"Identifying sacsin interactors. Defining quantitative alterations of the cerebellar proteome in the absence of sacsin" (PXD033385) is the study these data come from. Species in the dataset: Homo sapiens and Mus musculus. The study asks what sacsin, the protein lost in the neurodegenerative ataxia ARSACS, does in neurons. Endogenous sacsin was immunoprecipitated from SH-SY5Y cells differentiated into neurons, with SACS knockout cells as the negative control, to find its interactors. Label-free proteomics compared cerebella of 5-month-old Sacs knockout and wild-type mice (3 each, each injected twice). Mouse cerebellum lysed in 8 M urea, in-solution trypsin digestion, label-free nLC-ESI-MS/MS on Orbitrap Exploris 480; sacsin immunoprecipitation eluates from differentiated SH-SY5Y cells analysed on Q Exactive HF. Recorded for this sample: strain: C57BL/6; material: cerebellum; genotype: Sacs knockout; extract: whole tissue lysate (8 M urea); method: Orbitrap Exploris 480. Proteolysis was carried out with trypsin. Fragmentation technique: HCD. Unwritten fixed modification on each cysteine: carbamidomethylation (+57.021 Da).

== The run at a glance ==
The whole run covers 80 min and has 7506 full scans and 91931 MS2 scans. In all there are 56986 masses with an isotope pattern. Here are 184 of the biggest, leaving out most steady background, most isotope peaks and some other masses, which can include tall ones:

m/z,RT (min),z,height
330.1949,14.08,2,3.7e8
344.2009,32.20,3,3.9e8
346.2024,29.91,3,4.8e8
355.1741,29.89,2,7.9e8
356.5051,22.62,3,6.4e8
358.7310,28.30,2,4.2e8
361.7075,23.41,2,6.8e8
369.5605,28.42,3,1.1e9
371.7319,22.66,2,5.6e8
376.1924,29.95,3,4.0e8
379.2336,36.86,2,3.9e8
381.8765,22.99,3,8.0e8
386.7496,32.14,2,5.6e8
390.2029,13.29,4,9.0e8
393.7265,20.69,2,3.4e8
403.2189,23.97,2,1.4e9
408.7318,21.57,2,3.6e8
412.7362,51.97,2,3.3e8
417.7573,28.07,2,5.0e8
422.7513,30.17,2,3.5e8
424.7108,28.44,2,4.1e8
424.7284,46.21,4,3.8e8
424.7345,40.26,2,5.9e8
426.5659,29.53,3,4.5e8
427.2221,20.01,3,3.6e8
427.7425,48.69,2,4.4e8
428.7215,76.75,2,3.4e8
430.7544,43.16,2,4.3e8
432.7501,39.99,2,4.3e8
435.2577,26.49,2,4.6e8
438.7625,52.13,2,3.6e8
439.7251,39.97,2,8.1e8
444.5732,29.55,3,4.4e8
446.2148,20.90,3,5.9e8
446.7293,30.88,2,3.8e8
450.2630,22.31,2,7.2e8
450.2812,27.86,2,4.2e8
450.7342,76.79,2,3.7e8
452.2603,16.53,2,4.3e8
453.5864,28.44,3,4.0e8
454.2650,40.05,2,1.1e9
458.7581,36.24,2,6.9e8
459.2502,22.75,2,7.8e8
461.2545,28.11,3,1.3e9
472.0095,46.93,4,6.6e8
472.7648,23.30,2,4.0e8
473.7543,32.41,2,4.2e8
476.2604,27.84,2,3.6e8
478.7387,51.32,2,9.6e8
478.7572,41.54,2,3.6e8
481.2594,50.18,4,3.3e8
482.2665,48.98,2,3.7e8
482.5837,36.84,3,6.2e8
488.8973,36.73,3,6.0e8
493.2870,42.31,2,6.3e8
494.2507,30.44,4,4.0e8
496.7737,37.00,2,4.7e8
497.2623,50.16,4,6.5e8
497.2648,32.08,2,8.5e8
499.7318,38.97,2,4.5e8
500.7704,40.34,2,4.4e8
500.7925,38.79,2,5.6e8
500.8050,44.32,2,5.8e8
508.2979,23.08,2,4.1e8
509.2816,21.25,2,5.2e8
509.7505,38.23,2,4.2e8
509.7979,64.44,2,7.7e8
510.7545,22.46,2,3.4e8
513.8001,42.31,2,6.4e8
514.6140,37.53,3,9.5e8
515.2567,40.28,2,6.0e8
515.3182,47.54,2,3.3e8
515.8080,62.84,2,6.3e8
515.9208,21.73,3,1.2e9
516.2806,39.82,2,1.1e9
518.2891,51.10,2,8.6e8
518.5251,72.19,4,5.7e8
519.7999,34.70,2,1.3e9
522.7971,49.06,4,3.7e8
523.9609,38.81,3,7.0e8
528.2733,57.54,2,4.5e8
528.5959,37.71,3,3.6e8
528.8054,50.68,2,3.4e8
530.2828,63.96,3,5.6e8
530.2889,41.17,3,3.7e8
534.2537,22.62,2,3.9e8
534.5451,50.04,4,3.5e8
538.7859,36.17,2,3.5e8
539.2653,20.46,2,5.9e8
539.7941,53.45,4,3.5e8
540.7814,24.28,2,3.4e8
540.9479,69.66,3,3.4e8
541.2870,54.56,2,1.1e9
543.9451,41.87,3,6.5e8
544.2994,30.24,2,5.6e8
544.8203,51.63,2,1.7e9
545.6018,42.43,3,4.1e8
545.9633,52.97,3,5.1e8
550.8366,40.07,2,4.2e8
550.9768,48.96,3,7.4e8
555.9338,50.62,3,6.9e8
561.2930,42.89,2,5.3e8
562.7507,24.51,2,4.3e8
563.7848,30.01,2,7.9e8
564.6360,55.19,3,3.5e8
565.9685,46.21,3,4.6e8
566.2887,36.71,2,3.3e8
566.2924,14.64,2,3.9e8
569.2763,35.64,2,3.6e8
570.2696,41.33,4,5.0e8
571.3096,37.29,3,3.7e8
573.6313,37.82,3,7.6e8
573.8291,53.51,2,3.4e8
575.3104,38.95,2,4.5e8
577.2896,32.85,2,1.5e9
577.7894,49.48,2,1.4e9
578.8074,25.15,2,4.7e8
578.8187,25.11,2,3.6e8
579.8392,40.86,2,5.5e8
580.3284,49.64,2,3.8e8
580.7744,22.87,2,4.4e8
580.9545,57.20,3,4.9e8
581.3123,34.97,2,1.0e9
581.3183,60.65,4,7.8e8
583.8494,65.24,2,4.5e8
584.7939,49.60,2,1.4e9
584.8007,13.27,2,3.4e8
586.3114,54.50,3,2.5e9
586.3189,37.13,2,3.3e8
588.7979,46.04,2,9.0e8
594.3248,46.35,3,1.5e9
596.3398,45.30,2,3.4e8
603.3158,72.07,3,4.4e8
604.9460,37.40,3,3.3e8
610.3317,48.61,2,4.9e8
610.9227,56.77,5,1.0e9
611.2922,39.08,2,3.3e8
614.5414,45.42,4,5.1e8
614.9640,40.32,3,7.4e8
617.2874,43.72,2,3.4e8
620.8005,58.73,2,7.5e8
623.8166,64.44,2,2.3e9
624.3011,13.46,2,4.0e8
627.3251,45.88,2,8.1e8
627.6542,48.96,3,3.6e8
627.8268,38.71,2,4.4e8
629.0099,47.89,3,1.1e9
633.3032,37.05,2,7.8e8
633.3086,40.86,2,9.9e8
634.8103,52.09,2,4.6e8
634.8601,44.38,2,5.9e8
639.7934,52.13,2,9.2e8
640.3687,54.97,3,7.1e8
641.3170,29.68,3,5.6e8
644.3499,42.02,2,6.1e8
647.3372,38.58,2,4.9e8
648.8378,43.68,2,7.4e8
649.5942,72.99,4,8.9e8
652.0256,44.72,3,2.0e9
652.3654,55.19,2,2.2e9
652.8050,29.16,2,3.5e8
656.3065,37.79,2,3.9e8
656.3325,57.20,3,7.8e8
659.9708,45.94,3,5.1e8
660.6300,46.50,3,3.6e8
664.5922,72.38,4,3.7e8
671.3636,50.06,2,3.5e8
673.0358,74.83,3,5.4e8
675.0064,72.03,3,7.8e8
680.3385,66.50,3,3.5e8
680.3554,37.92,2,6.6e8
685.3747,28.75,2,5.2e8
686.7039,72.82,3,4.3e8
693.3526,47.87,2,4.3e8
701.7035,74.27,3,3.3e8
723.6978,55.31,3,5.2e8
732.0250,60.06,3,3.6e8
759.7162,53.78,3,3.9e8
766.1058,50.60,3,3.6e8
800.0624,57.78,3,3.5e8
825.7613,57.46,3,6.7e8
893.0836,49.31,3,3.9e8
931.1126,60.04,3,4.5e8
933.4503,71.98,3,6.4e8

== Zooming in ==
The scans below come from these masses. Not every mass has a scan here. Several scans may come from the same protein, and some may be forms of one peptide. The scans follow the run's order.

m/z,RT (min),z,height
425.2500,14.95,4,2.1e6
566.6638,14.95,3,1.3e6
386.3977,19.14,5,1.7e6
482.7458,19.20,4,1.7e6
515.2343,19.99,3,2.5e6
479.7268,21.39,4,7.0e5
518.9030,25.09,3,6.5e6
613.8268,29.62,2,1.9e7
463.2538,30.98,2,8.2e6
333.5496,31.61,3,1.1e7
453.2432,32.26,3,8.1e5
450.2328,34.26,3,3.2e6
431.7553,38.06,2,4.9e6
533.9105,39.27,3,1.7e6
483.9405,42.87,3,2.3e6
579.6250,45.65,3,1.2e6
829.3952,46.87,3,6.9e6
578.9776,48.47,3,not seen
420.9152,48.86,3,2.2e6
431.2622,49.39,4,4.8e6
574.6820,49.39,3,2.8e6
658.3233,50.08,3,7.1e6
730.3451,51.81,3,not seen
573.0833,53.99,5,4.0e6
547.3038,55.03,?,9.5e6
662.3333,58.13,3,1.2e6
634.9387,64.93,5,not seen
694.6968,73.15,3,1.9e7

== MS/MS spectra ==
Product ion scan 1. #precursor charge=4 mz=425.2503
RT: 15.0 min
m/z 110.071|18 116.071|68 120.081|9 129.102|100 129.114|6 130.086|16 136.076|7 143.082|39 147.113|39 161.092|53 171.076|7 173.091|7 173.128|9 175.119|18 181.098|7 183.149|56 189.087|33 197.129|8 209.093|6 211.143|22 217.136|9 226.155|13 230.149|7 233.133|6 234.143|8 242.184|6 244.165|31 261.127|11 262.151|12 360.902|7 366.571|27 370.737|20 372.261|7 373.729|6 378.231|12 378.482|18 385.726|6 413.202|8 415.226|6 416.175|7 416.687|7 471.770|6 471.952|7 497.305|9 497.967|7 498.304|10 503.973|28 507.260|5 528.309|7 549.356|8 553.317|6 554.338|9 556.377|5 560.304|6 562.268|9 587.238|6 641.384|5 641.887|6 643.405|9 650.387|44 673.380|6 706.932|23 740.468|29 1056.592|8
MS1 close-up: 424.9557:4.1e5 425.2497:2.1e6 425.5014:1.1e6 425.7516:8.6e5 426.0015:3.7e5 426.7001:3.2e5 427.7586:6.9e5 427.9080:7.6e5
Candidate: STPLSDTKKPSALKPK 0.99
From: Microtubule-associated protein 1B (Map1b, P14873)
Fragment assignments: 129.102 y1-H2O; 161.092 a2; 650.387 y12²⁺; 147.113 y1; 189.087 b2; 244.165 y2; 740.468 y7; 503.973 y14³⁺; 366.571 y10³⁺; 706.932 y13²⁺; 370.737 y7²⁺; 378.482 y14⁴⁺ M+1; 130.086 y1-NH3; 226.155 y2-H2O; 378.231 y14⁴⁺; 497.305 internal PSALK; 413.202 internal PLSD; 549.356 y10²⁺; 372.261 y3; 171.076 b2-H2O; 641.887 y12-H2O²⁺ M+1; 641.384 y12-H2O²⁺; 556.377 y5

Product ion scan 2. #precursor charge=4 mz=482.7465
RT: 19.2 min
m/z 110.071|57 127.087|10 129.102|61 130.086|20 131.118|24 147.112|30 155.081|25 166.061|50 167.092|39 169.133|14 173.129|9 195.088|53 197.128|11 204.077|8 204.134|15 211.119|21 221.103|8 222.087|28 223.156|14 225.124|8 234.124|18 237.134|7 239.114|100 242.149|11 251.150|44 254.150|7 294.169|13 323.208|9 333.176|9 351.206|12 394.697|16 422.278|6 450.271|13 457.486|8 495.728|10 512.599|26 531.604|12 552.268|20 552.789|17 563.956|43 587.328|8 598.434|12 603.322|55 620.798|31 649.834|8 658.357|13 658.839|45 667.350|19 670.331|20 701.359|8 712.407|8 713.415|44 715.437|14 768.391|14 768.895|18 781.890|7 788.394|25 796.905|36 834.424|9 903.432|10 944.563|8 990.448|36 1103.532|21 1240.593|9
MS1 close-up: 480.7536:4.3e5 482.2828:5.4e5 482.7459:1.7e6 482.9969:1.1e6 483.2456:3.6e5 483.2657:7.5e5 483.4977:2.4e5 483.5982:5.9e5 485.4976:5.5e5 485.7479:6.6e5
Candidate: THPGPVVHLSDSPRDEGK 0.99
From: Syntaxin-binding protein 5-like (Stxbp5l, Q5DQR4)
Fragment assignments: 239.114 b2; 129.102 y1-H2O; 110.071 immonium H; 251.150 internal HL; 563.956 y16³⁺; 167.092 y3²⁺; 990.448 y9; 796.905 y15²⁺; 620.798 y11²⁺; 147.112 y1; 512.599 y14³⁺; 155.081 internal PG; 788.394 y7; 211.119 a2; 1103.532 y10; 130.086 y1-NH3; 552.268 y10²⁺; 670.331 y12²⁺; 768.895 y14²⁺ M+1; 394.697 y7²⁺; 204.134 y2; 768.391 y14²⁺; 223.156 internal HL-CO; 169.133 internal PV-CO; 450.271 internal PGPVV; 531.604 y15³⁺; 197.128 internal PV; 127.087 internal PG-CO; 495.728 y9²⁺; 333.176 y3; 1240.593 y11; 457.486 y17⁴⁺; 701.359 y6; 221.103 b2-H2O; 587.328 internal PGPVVH; 254.150 internal GPV; 237.134 internal VH

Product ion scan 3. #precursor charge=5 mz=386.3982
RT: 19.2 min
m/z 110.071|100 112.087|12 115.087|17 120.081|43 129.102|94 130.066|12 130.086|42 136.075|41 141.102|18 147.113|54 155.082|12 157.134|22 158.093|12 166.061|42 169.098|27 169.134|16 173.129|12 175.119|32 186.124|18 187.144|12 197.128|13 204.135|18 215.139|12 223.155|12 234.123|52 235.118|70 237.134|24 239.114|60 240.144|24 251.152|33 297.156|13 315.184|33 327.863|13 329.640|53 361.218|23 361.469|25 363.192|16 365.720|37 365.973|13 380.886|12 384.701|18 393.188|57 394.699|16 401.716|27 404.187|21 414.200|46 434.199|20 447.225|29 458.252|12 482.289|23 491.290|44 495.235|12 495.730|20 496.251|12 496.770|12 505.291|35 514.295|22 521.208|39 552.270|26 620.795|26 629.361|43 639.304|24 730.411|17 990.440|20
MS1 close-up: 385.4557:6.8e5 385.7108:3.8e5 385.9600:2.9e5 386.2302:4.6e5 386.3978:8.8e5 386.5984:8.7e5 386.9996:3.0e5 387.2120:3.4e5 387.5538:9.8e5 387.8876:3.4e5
The same neutral mass as scan 2, in a different charge state and at about the same time. Shared peaks include that scan's b2, y1, y2, y7²⁺, y9, y9²⁺, y10²⁺ and y11²⁺.
Candidate: THPGPVVHLSDSPRDEGK 0.99
From: Syntaxin-binding protein 5-like (Stxbp5l, Q5DQR4)
Fragment assignments: 110.071 immonium H; 129.102 y1-H2O; 239.114 b2; 393.188 b4; 147.113 y1; 414.200 y11³⁺; 130.086 y1-NH3; 447.225 y12³⁺; 552.270 y10²⁺; 620.795 y11²⁺; 495.730 y9²⁺; 990.440 y9; 204.135 y2; 186.124 y2-H2O; 394.699 y7²⁺; 112.087 immonium R-NH3

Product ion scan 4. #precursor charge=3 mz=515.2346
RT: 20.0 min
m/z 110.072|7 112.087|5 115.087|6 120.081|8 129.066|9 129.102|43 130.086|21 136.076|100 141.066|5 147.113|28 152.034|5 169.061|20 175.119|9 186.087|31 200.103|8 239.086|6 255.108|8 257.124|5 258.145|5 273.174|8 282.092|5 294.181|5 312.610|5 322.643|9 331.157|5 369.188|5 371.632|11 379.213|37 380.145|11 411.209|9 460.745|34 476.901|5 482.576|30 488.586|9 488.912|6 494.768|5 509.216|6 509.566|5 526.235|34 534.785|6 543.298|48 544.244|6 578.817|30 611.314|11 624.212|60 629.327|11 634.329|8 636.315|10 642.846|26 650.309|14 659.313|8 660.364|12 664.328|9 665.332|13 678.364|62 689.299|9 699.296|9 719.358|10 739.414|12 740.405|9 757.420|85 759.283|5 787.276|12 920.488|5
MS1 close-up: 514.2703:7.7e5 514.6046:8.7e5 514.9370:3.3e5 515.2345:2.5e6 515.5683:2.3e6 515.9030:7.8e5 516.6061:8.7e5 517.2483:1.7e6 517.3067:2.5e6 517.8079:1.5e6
Candidate: GRS[+79.9663]QDYPDRLEK 0.95
From: Regulating synaptic membrane exocytosis protein 1 (Rims1, Q99NE5)
Fragment assignments: 136.076 immonium Y; 757.420 y6; 624.212 b5; 129.102 y1-H2O; 379.213 y6²⁺; 526.235 b5-H3PO4; 460.745 y7²⁺; 482.576 p-H3PO4³⁺; 147.113 y1; 130.086 y1-NH3; 650.309 b11-H3PO4²⁺; 787.276 b6; 660.364 y5; 739.414 y6-H2O; 611.314 internal PDRLE; 699.296 b11²⁺; 411.209 b4-H3PO4; 689.299 b6-H3PO4; 273.174 y4²⁺; 258.145 y2-H2O; 369.188 internal PDR; 312.610 b5²⁺; 112.087 immonium R-NH3; 920.488 y7; 759.283 a6

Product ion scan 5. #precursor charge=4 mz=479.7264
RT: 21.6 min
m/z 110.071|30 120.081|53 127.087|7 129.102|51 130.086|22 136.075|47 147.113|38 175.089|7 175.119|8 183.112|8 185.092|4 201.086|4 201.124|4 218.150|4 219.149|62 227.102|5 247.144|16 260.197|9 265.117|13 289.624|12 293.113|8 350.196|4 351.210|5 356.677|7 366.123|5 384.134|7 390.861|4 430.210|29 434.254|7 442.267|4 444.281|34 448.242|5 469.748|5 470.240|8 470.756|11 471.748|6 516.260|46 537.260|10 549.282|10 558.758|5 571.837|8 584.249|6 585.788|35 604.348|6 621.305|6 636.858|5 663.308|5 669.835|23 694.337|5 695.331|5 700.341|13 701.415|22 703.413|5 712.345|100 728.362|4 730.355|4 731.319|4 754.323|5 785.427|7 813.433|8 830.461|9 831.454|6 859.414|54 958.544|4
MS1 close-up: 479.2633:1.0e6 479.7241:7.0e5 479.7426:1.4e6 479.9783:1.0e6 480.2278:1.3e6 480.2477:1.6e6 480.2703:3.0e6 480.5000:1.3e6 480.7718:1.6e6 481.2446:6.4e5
Candidate: HMDPPPAPMQDRSPSPR 0.99
From: Microtubule-associated protein 1B (Map1b, P14873)
Fragment assignments: 585.788 y10²⁺; 110.071 immonium H; 669.835 y12²⁺; 289.624 b5²⁺; 537.260 y9²⁺; 175.119 y1; 384.134 b3; 471.748 y8²⁺; 621.305 y11²⁺; 366.123 b3-H2O; 390.861 y10³⁺; 350.196 y6²⁺

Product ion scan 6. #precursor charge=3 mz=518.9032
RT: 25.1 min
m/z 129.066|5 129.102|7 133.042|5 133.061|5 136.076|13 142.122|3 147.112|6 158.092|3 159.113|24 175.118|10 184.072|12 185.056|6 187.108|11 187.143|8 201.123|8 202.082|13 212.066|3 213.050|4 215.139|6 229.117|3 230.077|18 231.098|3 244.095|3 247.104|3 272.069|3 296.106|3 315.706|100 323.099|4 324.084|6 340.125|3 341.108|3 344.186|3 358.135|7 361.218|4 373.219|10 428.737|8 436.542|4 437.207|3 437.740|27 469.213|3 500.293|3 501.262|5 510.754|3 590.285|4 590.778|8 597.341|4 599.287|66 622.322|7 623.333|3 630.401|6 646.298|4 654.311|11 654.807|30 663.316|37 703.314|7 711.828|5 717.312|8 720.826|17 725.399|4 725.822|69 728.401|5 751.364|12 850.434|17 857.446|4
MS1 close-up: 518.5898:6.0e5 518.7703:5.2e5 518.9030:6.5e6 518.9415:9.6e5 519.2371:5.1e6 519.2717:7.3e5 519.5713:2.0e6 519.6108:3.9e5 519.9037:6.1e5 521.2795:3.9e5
Candidate: NDQCYEDIRVSR 0.99
From: Coronin-1B (Coro1b, Q9WUM3)
Fragment assignments: 315.706 y5²⁺; 599.287 y9²⁺; 663.316 y10²⁺; 654.807 y10-NH3²⁺; 437.740 y7²⁺; 159.113 internal VS-CO; 230.077 b2; 720.826 y11²⁺; 202.082 a2; 136.076 immonium Y; 187.108 internal VS; 654.311 y10-H2O²⁺; 373.219 y6²⁺; 175.118 y1; 201.123 internal DI-CO; 428.737 y7-H2O²⁺; 590.778 y9-NH3²⁺; 358.135 b3; 630.401 y5; 711.828 y11-H2O²⁺; 133.042 immonium C(cam); 728.401 y6-NH3; 857.446 y7-NH3; 590.285 y9-H2O²⁺; 213.050 b2-NH3; 361.218 y3; 341.108 b3-NH3; 500.293 y4-NH3; 340.125 b3-H2O; 158.092 y1-NH3; 229.117 internal DI; 510.754 y8-NH3²⁺; 212.066 b2-H2O

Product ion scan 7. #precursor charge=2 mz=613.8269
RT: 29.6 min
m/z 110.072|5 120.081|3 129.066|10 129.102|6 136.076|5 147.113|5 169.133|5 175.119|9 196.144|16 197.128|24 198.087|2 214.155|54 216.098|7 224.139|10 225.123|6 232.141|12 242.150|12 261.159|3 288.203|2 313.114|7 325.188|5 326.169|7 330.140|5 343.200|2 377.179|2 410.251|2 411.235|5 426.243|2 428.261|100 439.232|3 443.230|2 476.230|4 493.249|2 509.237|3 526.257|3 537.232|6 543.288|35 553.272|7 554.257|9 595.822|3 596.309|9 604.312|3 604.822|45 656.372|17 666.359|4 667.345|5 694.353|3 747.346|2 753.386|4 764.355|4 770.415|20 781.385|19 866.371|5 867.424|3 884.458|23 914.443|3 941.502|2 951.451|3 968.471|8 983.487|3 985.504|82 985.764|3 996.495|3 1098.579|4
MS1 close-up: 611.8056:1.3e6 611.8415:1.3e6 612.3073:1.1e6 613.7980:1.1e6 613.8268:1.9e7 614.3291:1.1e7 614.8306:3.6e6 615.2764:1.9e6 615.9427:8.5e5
Candidate: QITNNIDPVGR 0.99
From: Guanine nucleotide-binding protein G(I)/G(S)/G(T) subunit beta-1 (Gnb1, P62874)
Fragment assignments: 428.261 y4; 985.504 y9; 214.155 a2; 604.822 p-H2O²⁺; 543.288 y5; 197.128 internal PV; 884.458 y8; 770.415 y7; 781.385 b7-H2O; 656.372 y6; 242.150 b2; 232.141 y2; 224.139 b2-H2O; 554.257 b5-NH3; 175.119 y1; 968.471 y9-NH3; 553.272 b5-H2O; 326.169 b3-NH3; 216.098 internal TN; 225.123 b2-NH3; 411.235 y4-NH3; 169.133 internal PV-CO; 667.345 b6-NH3; 330.140 internal TNN; 325.188 b3-H2O; 666.359 b6-H2O; 753.386 y7-NH3; 1098.579 y10; 526.257 y5-NH3; 867.424 y8-NH3; 439.232 b4-H2O; 343.200 b3; 198.087 internal TN-H2O; 410.251 y4-H2O

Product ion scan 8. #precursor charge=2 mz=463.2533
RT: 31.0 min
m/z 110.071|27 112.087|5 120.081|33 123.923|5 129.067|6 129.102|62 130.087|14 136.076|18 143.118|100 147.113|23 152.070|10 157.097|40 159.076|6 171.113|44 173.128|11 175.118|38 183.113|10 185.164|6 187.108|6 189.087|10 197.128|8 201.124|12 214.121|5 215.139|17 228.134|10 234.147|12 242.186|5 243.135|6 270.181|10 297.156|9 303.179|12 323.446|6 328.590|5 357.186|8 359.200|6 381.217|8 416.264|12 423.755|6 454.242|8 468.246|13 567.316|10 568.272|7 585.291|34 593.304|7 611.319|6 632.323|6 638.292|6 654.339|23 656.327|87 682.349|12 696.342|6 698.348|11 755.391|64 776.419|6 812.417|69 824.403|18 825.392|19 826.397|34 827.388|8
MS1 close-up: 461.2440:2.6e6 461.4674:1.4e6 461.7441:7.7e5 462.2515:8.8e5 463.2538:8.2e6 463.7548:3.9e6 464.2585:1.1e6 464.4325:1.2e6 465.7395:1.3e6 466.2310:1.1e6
Candidate: GITSVSFSK 0.99
From: Guanine nucleotide-binding protein G(I)/G(S)/G(T) subunit beta-1 (Gnb1, P62874)
Fragment assignments: 143.118 a2; 755.391 y7; 129.102 y1-H2O; 171.113 b2; 120.081 immonium F; 147.113 y1; 654.339 y6; 130.087 y1-NH3; 468.246 y4; 234.147 y2; 567.316 y5; 381.217 y3; 454.242 p-H2O²⁺

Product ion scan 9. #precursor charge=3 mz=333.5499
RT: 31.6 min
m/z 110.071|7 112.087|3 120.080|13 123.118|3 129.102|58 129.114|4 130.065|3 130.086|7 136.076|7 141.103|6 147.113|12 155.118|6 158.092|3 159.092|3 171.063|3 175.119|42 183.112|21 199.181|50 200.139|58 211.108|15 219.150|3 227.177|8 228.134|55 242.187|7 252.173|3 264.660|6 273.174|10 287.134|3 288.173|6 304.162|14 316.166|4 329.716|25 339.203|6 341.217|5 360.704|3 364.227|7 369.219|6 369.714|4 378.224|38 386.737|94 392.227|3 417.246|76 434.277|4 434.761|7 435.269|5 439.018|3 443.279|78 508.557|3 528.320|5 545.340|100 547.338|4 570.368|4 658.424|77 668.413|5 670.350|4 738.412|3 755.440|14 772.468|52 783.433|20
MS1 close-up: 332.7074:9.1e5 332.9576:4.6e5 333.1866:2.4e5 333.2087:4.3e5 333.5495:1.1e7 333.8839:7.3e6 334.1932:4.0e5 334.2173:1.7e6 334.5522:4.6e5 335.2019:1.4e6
Candidate: IINLKLER 0.99
From: Sodium channel regulatory subunit beta-2 (Scn2b, Q56A07)
Fragment assignments: 545.340 y4; 386.737 y6²⁺; 443.279 y7²⁺; 658.424 y5; 417.246 y3; 200.139 internal IN-CO; 228.134 internal IN; 772.468 y6; 199.181 a2; 175.119 y1; 378.224 y6-NH3²⁺; 329.716 y5²⁺; 755.440 y6-NH3; 304.162 y2; 273.174 y4²⁺; 227.177 b2; 242.187 internal LK; 434.761 y7-NH3²⁺; 264.660 y4-NH3²⁺; 341.217 b3; 129.114 immonium R; 434.277 y7-H2O²⁺; 158.092 y1-NH3; 112.087 immonium R-NH3; 287.134 y2-NH3

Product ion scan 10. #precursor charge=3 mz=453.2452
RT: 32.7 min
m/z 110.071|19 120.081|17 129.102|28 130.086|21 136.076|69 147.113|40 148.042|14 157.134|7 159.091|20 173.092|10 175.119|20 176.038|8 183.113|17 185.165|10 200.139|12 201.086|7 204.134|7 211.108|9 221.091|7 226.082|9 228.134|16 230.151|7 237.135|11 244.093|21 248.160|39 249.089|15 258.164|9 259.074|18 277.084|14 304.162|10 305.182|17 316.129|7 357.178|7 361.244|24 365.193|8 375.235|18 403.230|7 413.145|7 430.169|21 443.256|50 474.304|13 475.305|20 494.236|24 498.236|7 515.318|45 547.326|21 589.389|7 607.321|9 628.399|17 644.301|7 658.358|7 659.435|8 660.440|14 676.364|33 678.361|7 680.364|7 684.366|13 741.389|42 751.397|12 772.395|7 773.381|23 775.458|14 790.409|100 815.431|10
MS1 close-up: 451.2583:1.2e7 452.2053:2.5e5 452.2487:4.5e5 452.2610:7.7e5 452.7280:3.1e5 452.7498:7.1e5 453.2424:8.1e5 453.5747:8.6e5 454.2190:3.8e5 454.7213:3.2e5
Candidate: HVQELAEQLYK 0.90
From: Myotubularin-related protein 5 (Sbf1, Q6ZPE2)
Fragment assignments: 136.076 immonium Y; 147.113 y1; 129.102 y1-H2O; 494.236 b4; 130.086 y1-NH3; 110.071 immonium H; 751.397 y6; 237.135 b2; 304.162 b5²⁺; 607.321 b5; 365.193 b3; 680.364 y5; 678.361 b6
Probably mixed in: INEWLTK [z=2] - 228.134 b2; 248.160 y2; 357.178 b3; 361.244 y3; 547.326 y4; 676.364 y5; 790.409 y6

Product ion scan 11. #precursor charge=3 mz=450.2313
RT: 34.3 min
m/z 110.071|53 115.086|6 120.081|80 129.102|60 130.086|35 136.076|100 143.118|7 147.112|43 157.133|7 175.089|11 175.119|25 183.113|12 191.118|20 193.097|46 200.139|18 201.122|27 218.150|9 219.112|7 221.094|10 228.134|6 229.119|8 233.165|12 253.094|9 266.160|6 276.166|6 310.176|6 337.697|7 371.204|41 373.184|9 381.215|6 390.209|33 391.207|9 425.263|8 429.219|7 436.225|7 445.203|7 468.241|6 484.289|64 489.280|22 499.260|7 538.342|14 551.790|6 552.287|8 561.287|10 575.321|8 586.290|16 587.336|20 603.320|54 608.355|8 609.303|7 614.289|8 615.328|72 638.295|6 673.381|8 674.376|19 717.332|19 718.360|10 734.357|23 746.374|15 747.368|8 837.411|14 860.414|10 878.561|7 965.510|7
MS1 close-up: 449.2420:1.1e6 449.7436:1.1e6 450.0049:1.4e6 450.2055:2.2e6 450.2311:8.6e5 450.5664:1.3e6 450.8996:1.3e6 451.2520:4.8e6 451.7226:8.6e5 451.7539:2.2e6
Candidate: RVDLMMNVNTR 0.99
From: Hydroxysteroid dehydrogenase-like protein 2 (Hsdl2, Q2TPA8)
Fragment assignments: 120.081 b2-NH3²⁺; 615.328 b5; 484.289 b4; 603.320 y5; 371.204 b3; 390.209 y3; 175.119 y1; 734.357 y6; 489.280 y4; 587.336 a5; 717.332 y6-NH3; 586.290 y5-NH3; 746.374 b6; 860.414 b7; 373.184 y3-NH3; 276.166 y2

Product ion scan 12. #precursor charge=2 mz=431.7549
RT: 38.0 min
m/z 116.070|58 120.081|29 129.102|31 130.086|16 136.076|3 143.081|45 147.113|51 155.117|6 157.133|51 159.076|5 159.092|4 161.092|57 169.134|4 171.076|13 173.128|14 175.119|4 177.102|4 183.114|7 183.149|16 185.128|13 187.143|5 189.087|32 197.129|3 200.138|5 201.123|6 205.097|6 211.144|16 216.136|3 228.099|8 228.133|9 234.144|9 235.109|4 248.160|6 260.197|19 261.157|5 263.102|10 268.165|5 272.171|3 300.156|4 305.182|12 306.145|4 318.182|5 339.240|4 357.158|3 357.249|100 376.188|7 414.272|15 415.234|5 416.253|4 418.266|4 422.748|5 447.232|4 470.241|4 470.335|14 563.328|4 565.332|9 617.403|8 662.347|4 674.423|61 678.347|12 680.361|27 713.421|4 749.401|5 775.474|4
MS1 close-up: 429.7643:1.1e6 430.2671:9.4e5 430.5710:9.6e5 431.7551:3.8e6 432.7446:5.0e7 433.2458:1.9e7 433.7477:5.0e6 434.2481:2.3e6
Candidate: STGFIPIK 0.99
From: Microtubule-associated protein 1B (Map1b, P14873)
Fragment assignments: 357.249 y3; 674.423 y6; 161.092 a2; 147.113 y1; 189.087 b2; 129.102 y1-H2O; 120.081 immonium F; 260.197 y2; 183.149 internal IP-CO; 211.144 internal IP; 130.086 y1-NH3; 470.335 y4; 171.076 b2-H2O; 228.099 b3-H2O; 617.403 y5; 205.097 internal GF; 159.076 internal TG; 318.182 internal GFI; 422.748 p-H2O²⁺; 415.234 internal GFIP; 177.102 internal GF-CO; 775.474 y7; 306.145 internal TGF; 339.240 y3-H2O
Probably mixed in: ALDFIASK [z=2] - 185.128 b2; 234.144 y2; 300.156 b3; 305.182 y3; 418.266 y4; 565.332 y5; 680.361 y6

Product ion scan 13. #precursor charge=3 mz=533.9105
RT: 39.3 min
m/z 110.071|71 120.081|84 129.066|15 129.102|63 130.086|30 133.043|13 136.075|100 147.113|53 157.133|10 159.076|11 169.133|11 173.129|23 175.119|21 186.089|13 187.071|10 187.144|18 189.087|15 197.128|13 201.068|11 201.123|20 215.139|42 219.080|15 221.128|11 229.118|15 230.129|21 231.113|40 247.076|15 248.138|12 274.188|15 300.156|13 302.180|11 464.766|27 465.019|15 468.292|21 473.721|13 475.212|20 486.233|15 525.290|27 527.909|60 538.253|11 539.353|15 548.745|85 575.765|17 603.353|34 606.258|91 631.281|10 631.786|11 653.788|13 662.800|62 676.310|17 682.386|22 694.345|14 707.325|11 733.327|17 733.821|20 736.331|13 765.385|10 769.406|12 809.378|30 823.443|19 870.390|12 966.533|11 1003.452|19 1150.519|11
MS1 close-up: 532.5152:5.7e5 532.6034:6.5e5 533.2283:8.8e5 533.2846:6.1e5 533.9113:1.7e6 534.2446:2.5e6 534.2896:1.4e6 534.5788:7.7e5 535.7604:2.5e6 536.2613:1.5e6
Candidate: QFLDFGRDNACEK 0.99
From: [Pyruvate dehydrogenase (acetyl-transferring)] kinase isozyme 3, mitochondrial (Pdk3, Q922H2)
Fragment assignments: 606.258 y10²⁺; 548.745 y9²⁺; 120.081 immonium F; 129.102 y1-H2O; 527.909 p-H2O³⁺; 147.113 y1; 130.086 y1-NH3; 475.212 y8²⁺; 486.233 b4-H2O; 653.788 b11-H2O²⁺; 736.331 y12²⁺; 133.043 immonium C(cam); 248.138 a2; 538.253 b9-H2O²⁺

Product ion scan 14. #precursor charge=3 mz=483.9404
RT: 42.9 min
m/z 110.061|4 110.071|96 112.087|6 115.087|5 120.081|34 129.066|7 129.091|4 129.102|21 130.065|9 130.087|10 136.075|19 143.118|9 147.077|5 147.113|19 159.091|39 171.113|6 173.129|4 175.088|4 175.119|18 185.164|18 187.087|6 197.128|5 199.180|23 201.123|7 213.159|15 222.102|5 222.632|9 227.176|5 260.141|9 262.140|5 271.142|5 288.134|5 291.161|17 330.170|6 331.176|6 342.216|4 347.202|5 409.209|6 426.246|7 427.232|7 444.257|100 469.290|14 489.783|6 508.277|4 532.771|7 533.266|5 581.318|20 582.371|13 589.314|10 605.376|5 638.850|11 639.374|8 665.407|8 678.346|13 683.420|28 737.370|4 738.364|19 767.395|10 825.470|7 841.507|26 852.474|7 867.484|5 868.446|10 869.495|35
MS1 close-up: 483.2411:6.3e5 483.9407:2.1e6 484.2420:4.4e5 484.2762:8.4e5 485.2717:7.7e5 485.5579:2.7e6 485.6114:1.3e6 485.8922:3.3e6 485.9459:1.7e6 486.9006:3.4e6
Candidate: [+43.0058]-RVGIITWHPTAR 0.60
From: Coronin-1B (Coro1b, Q9WUM3), if the peptide is right
Fragment assignments: 444.257 y4; 110.071 immonium H; 159.091 immonium W; 869.495 b7; 683.420 b6; 841.507 a7; 199.180 internal II-CO; 581.318 y5; 175.119 y1; 291.161 y5²⁺; 469.290 b4; 582.371 b5; 767.395 y6; 868.446 y7; 143.118 internal GI-CO; 222.632 y4²⁺; 260.141 internal TW-CO; 665.407 b6-H2O; 427.232 y4-NH3; 852.474 b7-NH3; 426.246 y4-H2O; 112.087 immonium R-NH3; 171.113 internal GI; 347.202 y3; 288.134 internal TW; 227.176 internal II; 342.216 b6²⁺

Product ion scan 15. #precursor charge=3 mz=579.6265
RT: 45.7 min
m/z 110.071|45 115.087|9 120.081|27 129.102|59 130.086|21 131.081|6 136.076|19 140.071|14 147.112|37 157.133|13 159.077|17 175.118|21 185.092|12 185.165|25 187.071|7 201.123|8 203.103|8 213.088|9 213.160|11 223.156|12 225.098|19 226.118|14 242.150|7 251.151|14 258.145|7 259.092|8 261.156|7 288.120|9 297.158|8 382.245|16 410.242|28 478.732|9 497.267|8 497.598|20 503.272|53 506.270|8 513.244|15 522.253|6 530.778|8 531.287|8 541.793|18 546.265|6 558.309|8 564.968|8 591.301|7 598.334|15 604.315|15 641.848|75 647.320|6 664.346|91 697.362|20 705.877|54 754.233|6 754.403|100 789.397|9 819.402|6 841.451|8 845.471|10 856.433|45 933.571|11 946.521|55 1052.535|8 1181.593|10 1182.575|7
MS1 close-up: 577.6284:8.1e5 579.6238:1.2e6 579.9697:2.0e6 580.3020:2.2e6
Candidate: TGEEIFGTIGM[+15.9949]RPNAK 0.35
From: Protein arginine N-methyltransferase 1 (Prmt1, Q9JIF0), if the peptide is right
Fragment assignments: 129.102 y1-H2O; 147.112 y1; 120.081 immonium F; 130.086 y1-NH3; 159.077 b2; 604.315 y11²⁺; 288.120 b3; 789.397 y7; 201.123 y2-NH3; 530.778 y10²⁺; 131.081 a2

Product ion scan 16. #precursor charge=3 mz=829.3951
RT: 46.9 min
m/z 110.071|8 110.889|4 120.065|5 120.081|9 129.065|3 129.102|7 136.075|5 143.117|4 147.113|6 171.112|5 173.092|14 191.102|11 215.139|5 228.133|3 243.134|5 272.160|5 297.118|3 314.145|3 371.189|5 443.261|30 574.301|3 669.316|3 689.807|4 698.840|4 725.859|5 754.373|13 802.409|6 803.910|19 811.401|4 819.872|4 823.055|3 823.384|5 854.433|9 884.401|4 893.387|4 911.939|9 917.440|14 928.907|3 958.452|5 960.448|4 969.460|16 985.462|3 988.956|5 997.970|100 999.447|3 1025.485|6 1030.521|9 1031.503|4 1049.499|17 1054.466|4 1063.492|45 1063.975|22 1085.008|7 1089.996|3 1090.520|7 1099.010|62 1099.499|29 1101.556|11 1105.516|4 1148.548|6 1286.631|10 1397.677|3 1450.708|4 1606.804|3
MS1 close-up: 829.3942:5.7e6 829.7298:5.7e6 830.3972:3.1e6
Candidate: AGVLAGHDNRVSCLGVTDDGMAVAT 0.99
From: Guanine nucleotide-binding protein G(I)/G(S)/G(T) subunit beta-1 (Gnb1, P62874) (or a close relative)
Fragment assignments: 997.970 b20²⁺; 1099.010 b22²⁺; 1063.492 b21²⁺; 803.910 b16²⁺; 969.460 b19²⁺; 173.092 y2-H2O; 754.373 b15²⁺; 191.102 y2; 854.433 b17²⁺; 911.939 b18²⁺; 110.071 immonium H; 1148.548 b23²⁺; 120.065 y1; 725.859 b14²⁺; 823.384 p-H2O³⁺; 988.956 b20-H2O²⁺; 171.112 internal LG; 272.160 y3-H2O; 1054.466 b21-H2O²⁺; 143.117 internal LG-CO; 1450.708 b14; 960.448 b19-H2O²⁺; 1089.996 b22-H2O²⁺; 228.133 b3; 1606.804 b16; 669.316 b13²⁺; 129.065 b2

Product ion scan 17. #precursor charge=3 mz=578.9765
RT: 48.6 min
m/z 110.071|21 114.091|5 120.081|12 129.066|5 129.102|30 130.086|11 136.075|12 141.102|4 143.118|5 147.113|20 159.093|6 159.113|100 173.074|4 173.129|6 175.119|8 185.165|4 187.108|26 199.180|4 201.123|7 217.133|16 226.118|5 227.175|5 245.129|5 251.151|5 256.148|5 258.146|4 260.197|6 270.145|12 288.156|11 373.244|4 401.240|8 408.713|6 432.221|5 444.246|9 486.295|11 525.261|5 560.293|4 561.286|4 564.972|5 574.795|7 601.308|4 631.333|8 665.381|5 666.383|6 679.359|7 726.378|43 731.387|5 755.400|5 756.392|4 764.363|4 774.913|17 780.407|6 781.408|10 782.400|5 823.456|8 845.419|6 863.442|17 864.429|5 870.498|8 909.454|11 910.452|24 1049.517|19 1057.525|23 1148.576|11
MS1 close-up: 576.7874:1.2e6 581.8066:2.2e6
Candidate: SVSSLIVWHPANPAEK 0.99
From: Microtubule-associated protein 1B (Map1b, P14873)
Fragment assignments: 159.113 a2; 726.378 y7; 129.102 y1-H2O; 187.108 b2; 110.071 immonium H; 147.113 y1; 1049.517 y9; 774.913 y14²⁺; 863.442 y8; 270.145 internal SSL-H2O; 130.086 y1-NH3; 288.156 internal SSL; 1148.576 y10; 444.246 y4; 401.240 internal SSLI; 631.333 y11²⁺; 574.795 y10²⁺; 201.123 internal SL; 679.359 y12-NH3²⁺; 173.129 internal SL-CO; 845.419 y8-H2O; 159.093 immonium W; 227.175 internal LI; 731.387 y13²⁺; 432.221 y8²⁺; 525.261 y9²⁺; 199.180 internal LI-CO; 258.146 y2-H2O

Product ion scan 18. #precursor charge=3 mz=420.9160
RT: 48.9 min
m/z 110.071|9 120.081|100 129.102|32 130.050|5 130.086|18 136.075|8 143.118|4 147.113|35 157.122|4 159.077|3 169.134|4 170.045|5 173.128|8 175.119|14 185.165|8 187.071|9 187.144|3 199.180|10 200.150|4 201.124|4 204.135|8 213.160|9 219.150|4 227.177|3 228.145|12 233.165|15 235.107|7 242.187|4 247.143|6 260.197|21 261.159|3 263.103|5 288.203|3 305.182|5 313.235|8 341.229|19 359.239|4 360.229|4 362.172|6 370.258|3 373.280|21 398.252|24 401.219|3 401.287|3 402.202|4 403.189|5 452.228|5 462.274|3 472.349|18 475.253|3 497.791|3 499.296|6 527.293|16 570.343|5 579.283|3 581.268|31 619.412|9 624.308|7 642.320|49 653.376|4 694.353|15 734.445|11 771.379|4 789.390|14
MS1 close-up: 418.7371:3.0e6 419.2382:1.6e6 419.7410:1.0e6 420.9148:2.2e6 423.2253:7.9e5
Candidate: RAIGEDFVLLK 0.99
From: Misshapen-like kinase 1 (Mink1, Q9JM52)
Fragment assignments: 120.081 immonium F; 642.320 b6; 147.113 y1; 129.102 y1-H2O; 398.252 b4; 260.197 y2; 373.280 y3; 341.229 b3; 472.349 y4; 130.086 y1-NH3; 527.293 b5; 789.390 b7; 228.145 b2; 734.445 y6; 199.180 internal LL-CO; 187.071 internal GE; 619.412 y5; 213.160 internal VL; 313.235 a3; 185.165 internal VL-CO; 235.107 internal DF-CO; 624.308 b6-H2O; 362.172 internal DFV; 247.143 internal FV; 499.296 a5; 263.103 internal DF; 219.150 internal FV-CO; 771.379 b7-H2O; 200.150 a2; 360.229 internal FVL; 242.187 y2-H2O; 475.253 internal DFVL; 159.077 internal GE-CO; 370.258 a4; 187.144 y3²⁺; 227.177 internal LL

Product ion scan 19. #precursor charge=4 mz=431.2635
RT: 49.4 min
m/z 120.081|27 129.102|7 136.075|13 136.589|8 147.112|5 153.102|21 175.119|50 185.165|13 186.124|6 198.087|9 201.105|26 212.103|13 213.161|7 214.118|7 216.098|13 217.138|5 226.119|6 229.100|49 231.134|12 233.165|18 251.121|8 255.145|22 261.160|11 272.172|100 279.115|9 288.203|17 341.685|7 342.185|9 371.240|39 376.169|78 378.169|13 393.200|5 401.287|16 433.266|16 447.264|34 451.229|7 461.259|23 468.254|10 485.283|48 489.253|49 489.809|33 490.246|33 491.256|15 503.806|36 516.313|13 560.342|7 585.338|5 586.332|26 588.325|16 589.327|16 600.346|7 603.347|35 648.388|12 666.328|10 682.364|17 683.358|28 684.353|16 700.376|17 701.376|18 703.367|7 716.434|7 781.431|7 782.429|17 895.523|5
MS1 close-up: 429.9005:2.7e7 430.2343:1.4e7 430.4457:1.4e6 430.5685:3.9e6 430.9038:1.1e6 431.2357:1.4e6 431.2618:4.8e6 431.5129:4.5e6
Candidate: ERVSKPPVIISDLIR 0.99
From: Nitric oxide synthase 1 (Nos1, Q9Z0J4)
Fragment assignments: 175.119 y1; 503.806 b9²⁺; 603.347 y5; 447.264 b8²⁺; 288.203 y2; 401.287 y3; 516.313 y4; 560.342 b10²⁺; 716.434 y6; 600.346 b5; 585.338 y5-H2O
Probably mixed in: PMFIVNTNVPR [z=3] - 229.100 b2; 272.172 y2; 371.240 y3; 376.169 b3; 485.283 y4; 489.253 b4; 586.332 y5; 588.325 b5; 700.376 y6

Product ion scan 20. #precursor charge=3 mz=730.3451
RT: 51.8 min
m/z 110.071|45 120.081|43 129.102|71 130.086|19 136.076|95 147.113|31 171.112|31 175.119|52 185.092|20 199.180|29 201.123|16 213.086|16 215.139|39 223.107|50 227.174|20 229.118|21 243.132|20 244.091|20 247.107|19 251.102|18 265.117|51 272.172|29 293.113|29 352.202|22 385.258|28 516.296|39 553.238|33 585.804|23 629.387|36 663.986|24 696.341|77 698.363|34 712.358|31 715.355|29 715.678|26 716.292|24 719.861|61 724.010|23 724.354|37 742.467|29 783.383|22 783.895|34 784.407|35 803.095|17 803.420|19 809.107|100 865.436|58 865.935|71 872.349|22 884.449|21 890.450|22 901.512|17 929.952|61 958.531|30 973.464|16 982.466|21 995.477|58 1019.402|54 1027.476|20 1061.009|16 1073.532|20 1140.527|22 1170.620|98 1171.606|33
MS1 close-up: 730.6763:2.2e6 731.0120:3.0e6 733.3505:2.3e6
Candidate: HAESQYSSEPDSELLMLPR 0.99
From: Regulating synaptic membrane exocytosis protein 1 (Rims1, Q99NE5)
Fragment assignments: 1170.620 y10; 136.076 immonium Y; 1019.402 b9; 175.119 y1; 110.071 immonium H; 516.296 y4; 724.354 p-H2O³⁺; 629.387 y5; 553.238 b5; 958.531 y8; 272.172 y2; 742.467 y6; 385.258 y3; 716.292 b6; 585.804 y10²⁺; 872.349 b8-H2O; 982.466 y17-NH3²⁺

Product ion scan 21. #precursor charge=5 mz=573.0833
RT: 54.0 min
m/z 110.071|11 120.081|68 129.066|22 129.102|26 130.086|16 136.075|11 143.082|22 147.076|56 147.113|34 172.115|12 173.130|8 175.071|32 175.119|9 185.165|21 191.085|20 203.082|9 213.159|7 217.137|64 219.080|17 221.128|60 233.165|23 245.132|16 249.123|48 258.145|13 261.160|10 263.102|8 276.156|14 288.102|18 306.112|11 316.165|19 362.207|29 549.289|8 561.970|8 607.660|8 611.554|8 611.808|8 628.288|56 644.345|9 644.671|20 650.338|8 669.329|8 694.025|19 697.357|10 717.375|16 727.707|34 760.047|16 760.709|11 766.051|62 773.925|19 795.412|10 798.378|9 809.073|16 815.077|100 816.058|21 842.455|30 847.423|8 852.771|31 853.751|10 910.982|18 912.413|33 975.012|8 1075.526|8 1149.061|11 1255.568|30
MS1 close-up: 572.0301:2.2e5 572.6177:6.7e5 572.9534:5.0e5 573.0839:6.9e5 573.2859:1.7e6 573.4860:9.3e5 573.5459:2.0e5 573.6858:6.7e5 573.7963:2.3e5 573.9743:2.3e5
Candidate: SSMLFDTMQHHLALNRDLTTSSVEK 0.99
From: Microtubule-associated protein 1B (Map1b, P14873)
Fragment assignments: 815.077 y21³⁺; 120.081 immonium F; 217.137 internal ML-CO; 766.051 y20³⁺; 147.076 a2; 727.707 y19³⁺; 147.113 y1; 175.071 b2; 852.771 y22³⁺; 842.455 y15²⁺; 129.102 y1-H2O; 233.165 internal LF-CO; 191.085 internal SM-CO; 773.925 y14²⁺; 694.025 y18³⁺; 910.982 y16²⁺; 288.102 b3-H2O; 219.080 internal SM; 717.375 y13²⁺; 245.132 internal ML; 130.086 y1-NH3; 276.156 y2; 258.145 y2-H2O; 110.071 immonium H; 306.112 b3; 261.160 internal LF; 798.378 b14-NH3²⁺; 975.012 y17²⁺; 607.660 y16³⁺; 650.338 y6; 549.289 y5; 561.970 y15³⁺; 263.102 internal FD

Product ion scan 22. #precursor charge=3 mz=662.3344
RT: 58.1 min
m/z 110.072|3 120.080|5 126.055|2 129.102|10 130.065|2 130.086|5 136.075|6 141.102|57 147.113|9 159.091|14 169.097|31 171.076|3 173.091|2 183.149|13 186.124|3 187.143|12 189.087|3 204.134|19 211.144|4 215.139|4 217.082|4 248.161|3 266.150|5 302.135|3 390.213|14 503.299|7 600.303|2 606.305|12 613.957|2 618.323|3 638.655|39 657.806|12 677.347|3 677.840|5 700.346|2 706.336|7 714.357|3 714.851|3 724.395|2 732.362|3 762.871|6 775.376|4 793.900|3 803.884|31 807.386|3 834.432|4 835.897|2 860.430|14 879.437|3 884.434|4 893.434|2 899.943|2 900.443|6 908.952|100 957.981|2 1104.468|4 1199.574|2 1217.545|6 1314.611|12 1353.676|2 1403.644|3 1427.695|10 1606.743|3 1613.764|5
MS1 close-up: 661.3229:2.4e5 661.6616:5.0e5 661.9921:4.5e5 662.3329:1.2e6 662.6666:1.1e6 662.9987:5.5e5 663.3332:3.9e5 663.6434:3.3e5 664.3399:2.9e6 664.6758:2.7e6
Candidate: APPLGGENDRVFNDLWGK 0.99
From: Nitric oxide synthase 1 (Nos1, Q9Z0J4)
Fragment assignments: 908.952 y16²⁺; 141.102 a2; 638.655 y17³⁺; 169.097 b2; 803.884 y14²⁺; 204.134 y2; 159.091 immonium W; 860.430 y15²⁺; 390.213 y3; 183.149 internal PL-CO; 606.305 y16³⁺; 129.102 y1-H2O; 147.113 y1; 503.299 y4; 900.443 y16-NH3²⁺; 130.086 y1-NH3; 120.080 immonium F; 266.150 b3; 211.144 internal PL; 775.376 y13²⁺; 732.362 y6; 714.357 y6-H2O; 618.323 y5; 879.437 y7; 186.124 y2-H2O; 899.943 y16-H2O²⁺

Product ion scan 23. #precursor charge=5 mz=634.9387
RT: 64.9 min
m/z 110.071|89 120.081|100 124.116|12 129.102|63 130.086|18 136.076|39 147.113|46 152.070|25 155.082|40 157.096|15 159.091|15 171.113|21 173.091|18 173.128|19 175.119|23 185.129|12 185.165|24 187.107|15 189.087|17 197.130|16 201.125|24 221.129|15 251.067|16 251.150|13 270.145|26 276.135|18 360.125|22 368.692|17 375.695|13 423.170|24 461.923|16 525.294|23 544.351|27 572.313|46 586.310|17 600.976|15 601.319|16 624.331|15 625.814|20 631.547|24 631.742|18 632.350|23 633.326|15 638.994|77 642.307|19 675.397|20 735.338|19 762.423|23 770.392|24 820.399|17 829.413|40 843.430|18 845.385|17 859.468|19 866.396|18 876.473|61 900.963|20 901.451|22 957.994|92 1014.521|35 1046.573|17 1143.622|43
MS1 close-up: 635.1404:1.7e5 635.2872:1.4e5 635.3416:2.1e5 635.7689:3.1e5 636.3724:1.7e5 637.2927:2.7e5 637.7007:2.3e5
Candidate: HLDRVDSILLTHIGDDNLPGINSMLQRK 0.99
From: Microtubule-associated protein 1B (Map1b, P14873)
Fragment assignments: 957.994 b17²⁺; 110.071 immonium H; 638.994 b17³⁺; 129.102 y1-H2O; 876.473 y7; 572.313 y10²⁺; 147.113 y1; 1143.622 y10; 155.082 internal PG; 829.413 y15²⁺; 1014.521 b18²⁺; 544.351 y4; 631.547 p-NH3⁵⁺; 201.125 internal SI; 762.423 y6; 525.294 b9²⁺; 632.350 b11²⁺; 171.113 internal IG; 900.963 b16²⁺; 675.397 y5; 173.128 internal SI-CO; 130.086 y1-NH3; 631.742 p-NH3⁵⁺ M+1; 820.399 y15-H2O²⁺; 1046.573 y9; 368.692 b6²⁺; 600.976 b16³⁺; 251.150 b2

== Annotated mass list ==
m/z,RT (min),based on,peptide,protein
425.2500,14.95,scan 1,STPLSDTKKPSALKPK,Map1b
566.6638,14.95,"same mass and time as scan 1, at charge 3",STPLSDTKKPSALKPK,Map1b
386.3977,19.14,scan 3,THPGPVVHLSDSPRDEGK,Stxbp5l
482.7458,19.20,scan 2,THPGPVVHLSDSPRDEGK,Stxbp5l
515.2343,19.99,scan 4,GRS[+79.9663]QDYPDRLEK,Rims1
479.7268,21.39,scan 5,HMDPPPAPMQDRSPSPR,Map1b
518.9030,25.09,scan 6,NDQCYEDIRVSR,Coro1b
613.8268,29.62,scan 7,QITNNIDPVGR,Gnb1
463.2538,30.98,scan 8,GITSVSFSK,Gnb1
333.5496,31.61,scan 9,IINLKLER,Scn2b
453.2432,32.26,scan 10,HVQELAEQLYK,Sbf1
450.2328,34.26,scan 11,RVDLMMNVNTR,Hsdl2
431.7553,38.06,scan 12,STGFIPIK,Map1b
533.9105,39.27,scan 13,QFLDFGRDNACEK,Pdk3
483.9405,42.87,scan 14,[+43.0058]-RVGIITWHPTAR (uncertain),"Coro1b, if the peptide is right"
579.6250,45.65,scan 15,TGEEIFGTIGM[+15.9949]RPNAK (only a guess),"Prmt1, if the peptide is right"
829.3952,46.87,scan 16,AGVLAGHDNRVSCLGVTDDGMAVAT,Gnb1 (or a close relative)
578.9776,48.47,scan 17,SVSSLIVWHPANPAEK,Map1b
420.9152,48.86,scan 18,RAIGEDFVLLK,Mink1
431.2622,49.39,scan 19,ERVSKPPVIISDLIR,Nos1
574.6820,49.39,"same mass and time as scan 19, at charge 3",ERVSKPPVIISDLIR,Nos1
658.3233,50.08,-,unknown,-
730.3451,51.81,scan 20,HAESQYSSEPDSELLMLPR,Rims1
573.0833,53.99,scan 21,SSMLFDTMQHHLALNRDLTTSSVEK,Map1b
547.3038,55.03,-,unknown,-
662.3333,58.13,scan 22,APPLGGENDRVFNDLWGK,Nos1
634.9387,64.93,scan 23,HLDRVDSILLTHIGDDNLPGINSMLQRK,Map1b
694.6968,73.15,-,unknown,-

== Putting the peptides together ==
- Scans 1, 5, 12, 17, 21 and 23: 6 peptides of Microtubule-associated protein 1B (Map1b, P14873). These scans cover residues 300-327, 468-483, 740-755, 1457-1464, 1830-1854 and 2193-2209 of its 2464 residues.
- Scans 4 and 20: 2 peptides of Regulating synaptic membrane exocytosis protein 1 (Rims1, Q99NE5). These scans cover residues 344-355 and 842-860 of its 1463 residues.
- Scans 7, 8 and 16: 3 peptides of Guanine nucleotide-binding protein G(I)/G(S)/G(T) subunit beta-1 (Gnb1, P62874). These scans cover residues 32-42, 272-280 and 305-329 of its 340 residues. 1 of the peptides could also come from a close relative.
- Scans 19 and 22: 2 peptides of Nitric oxide synthase 1 (Nos1, Q9Z0J4). These scans cover residues 34-48 and 246-263 of its 1429 residues.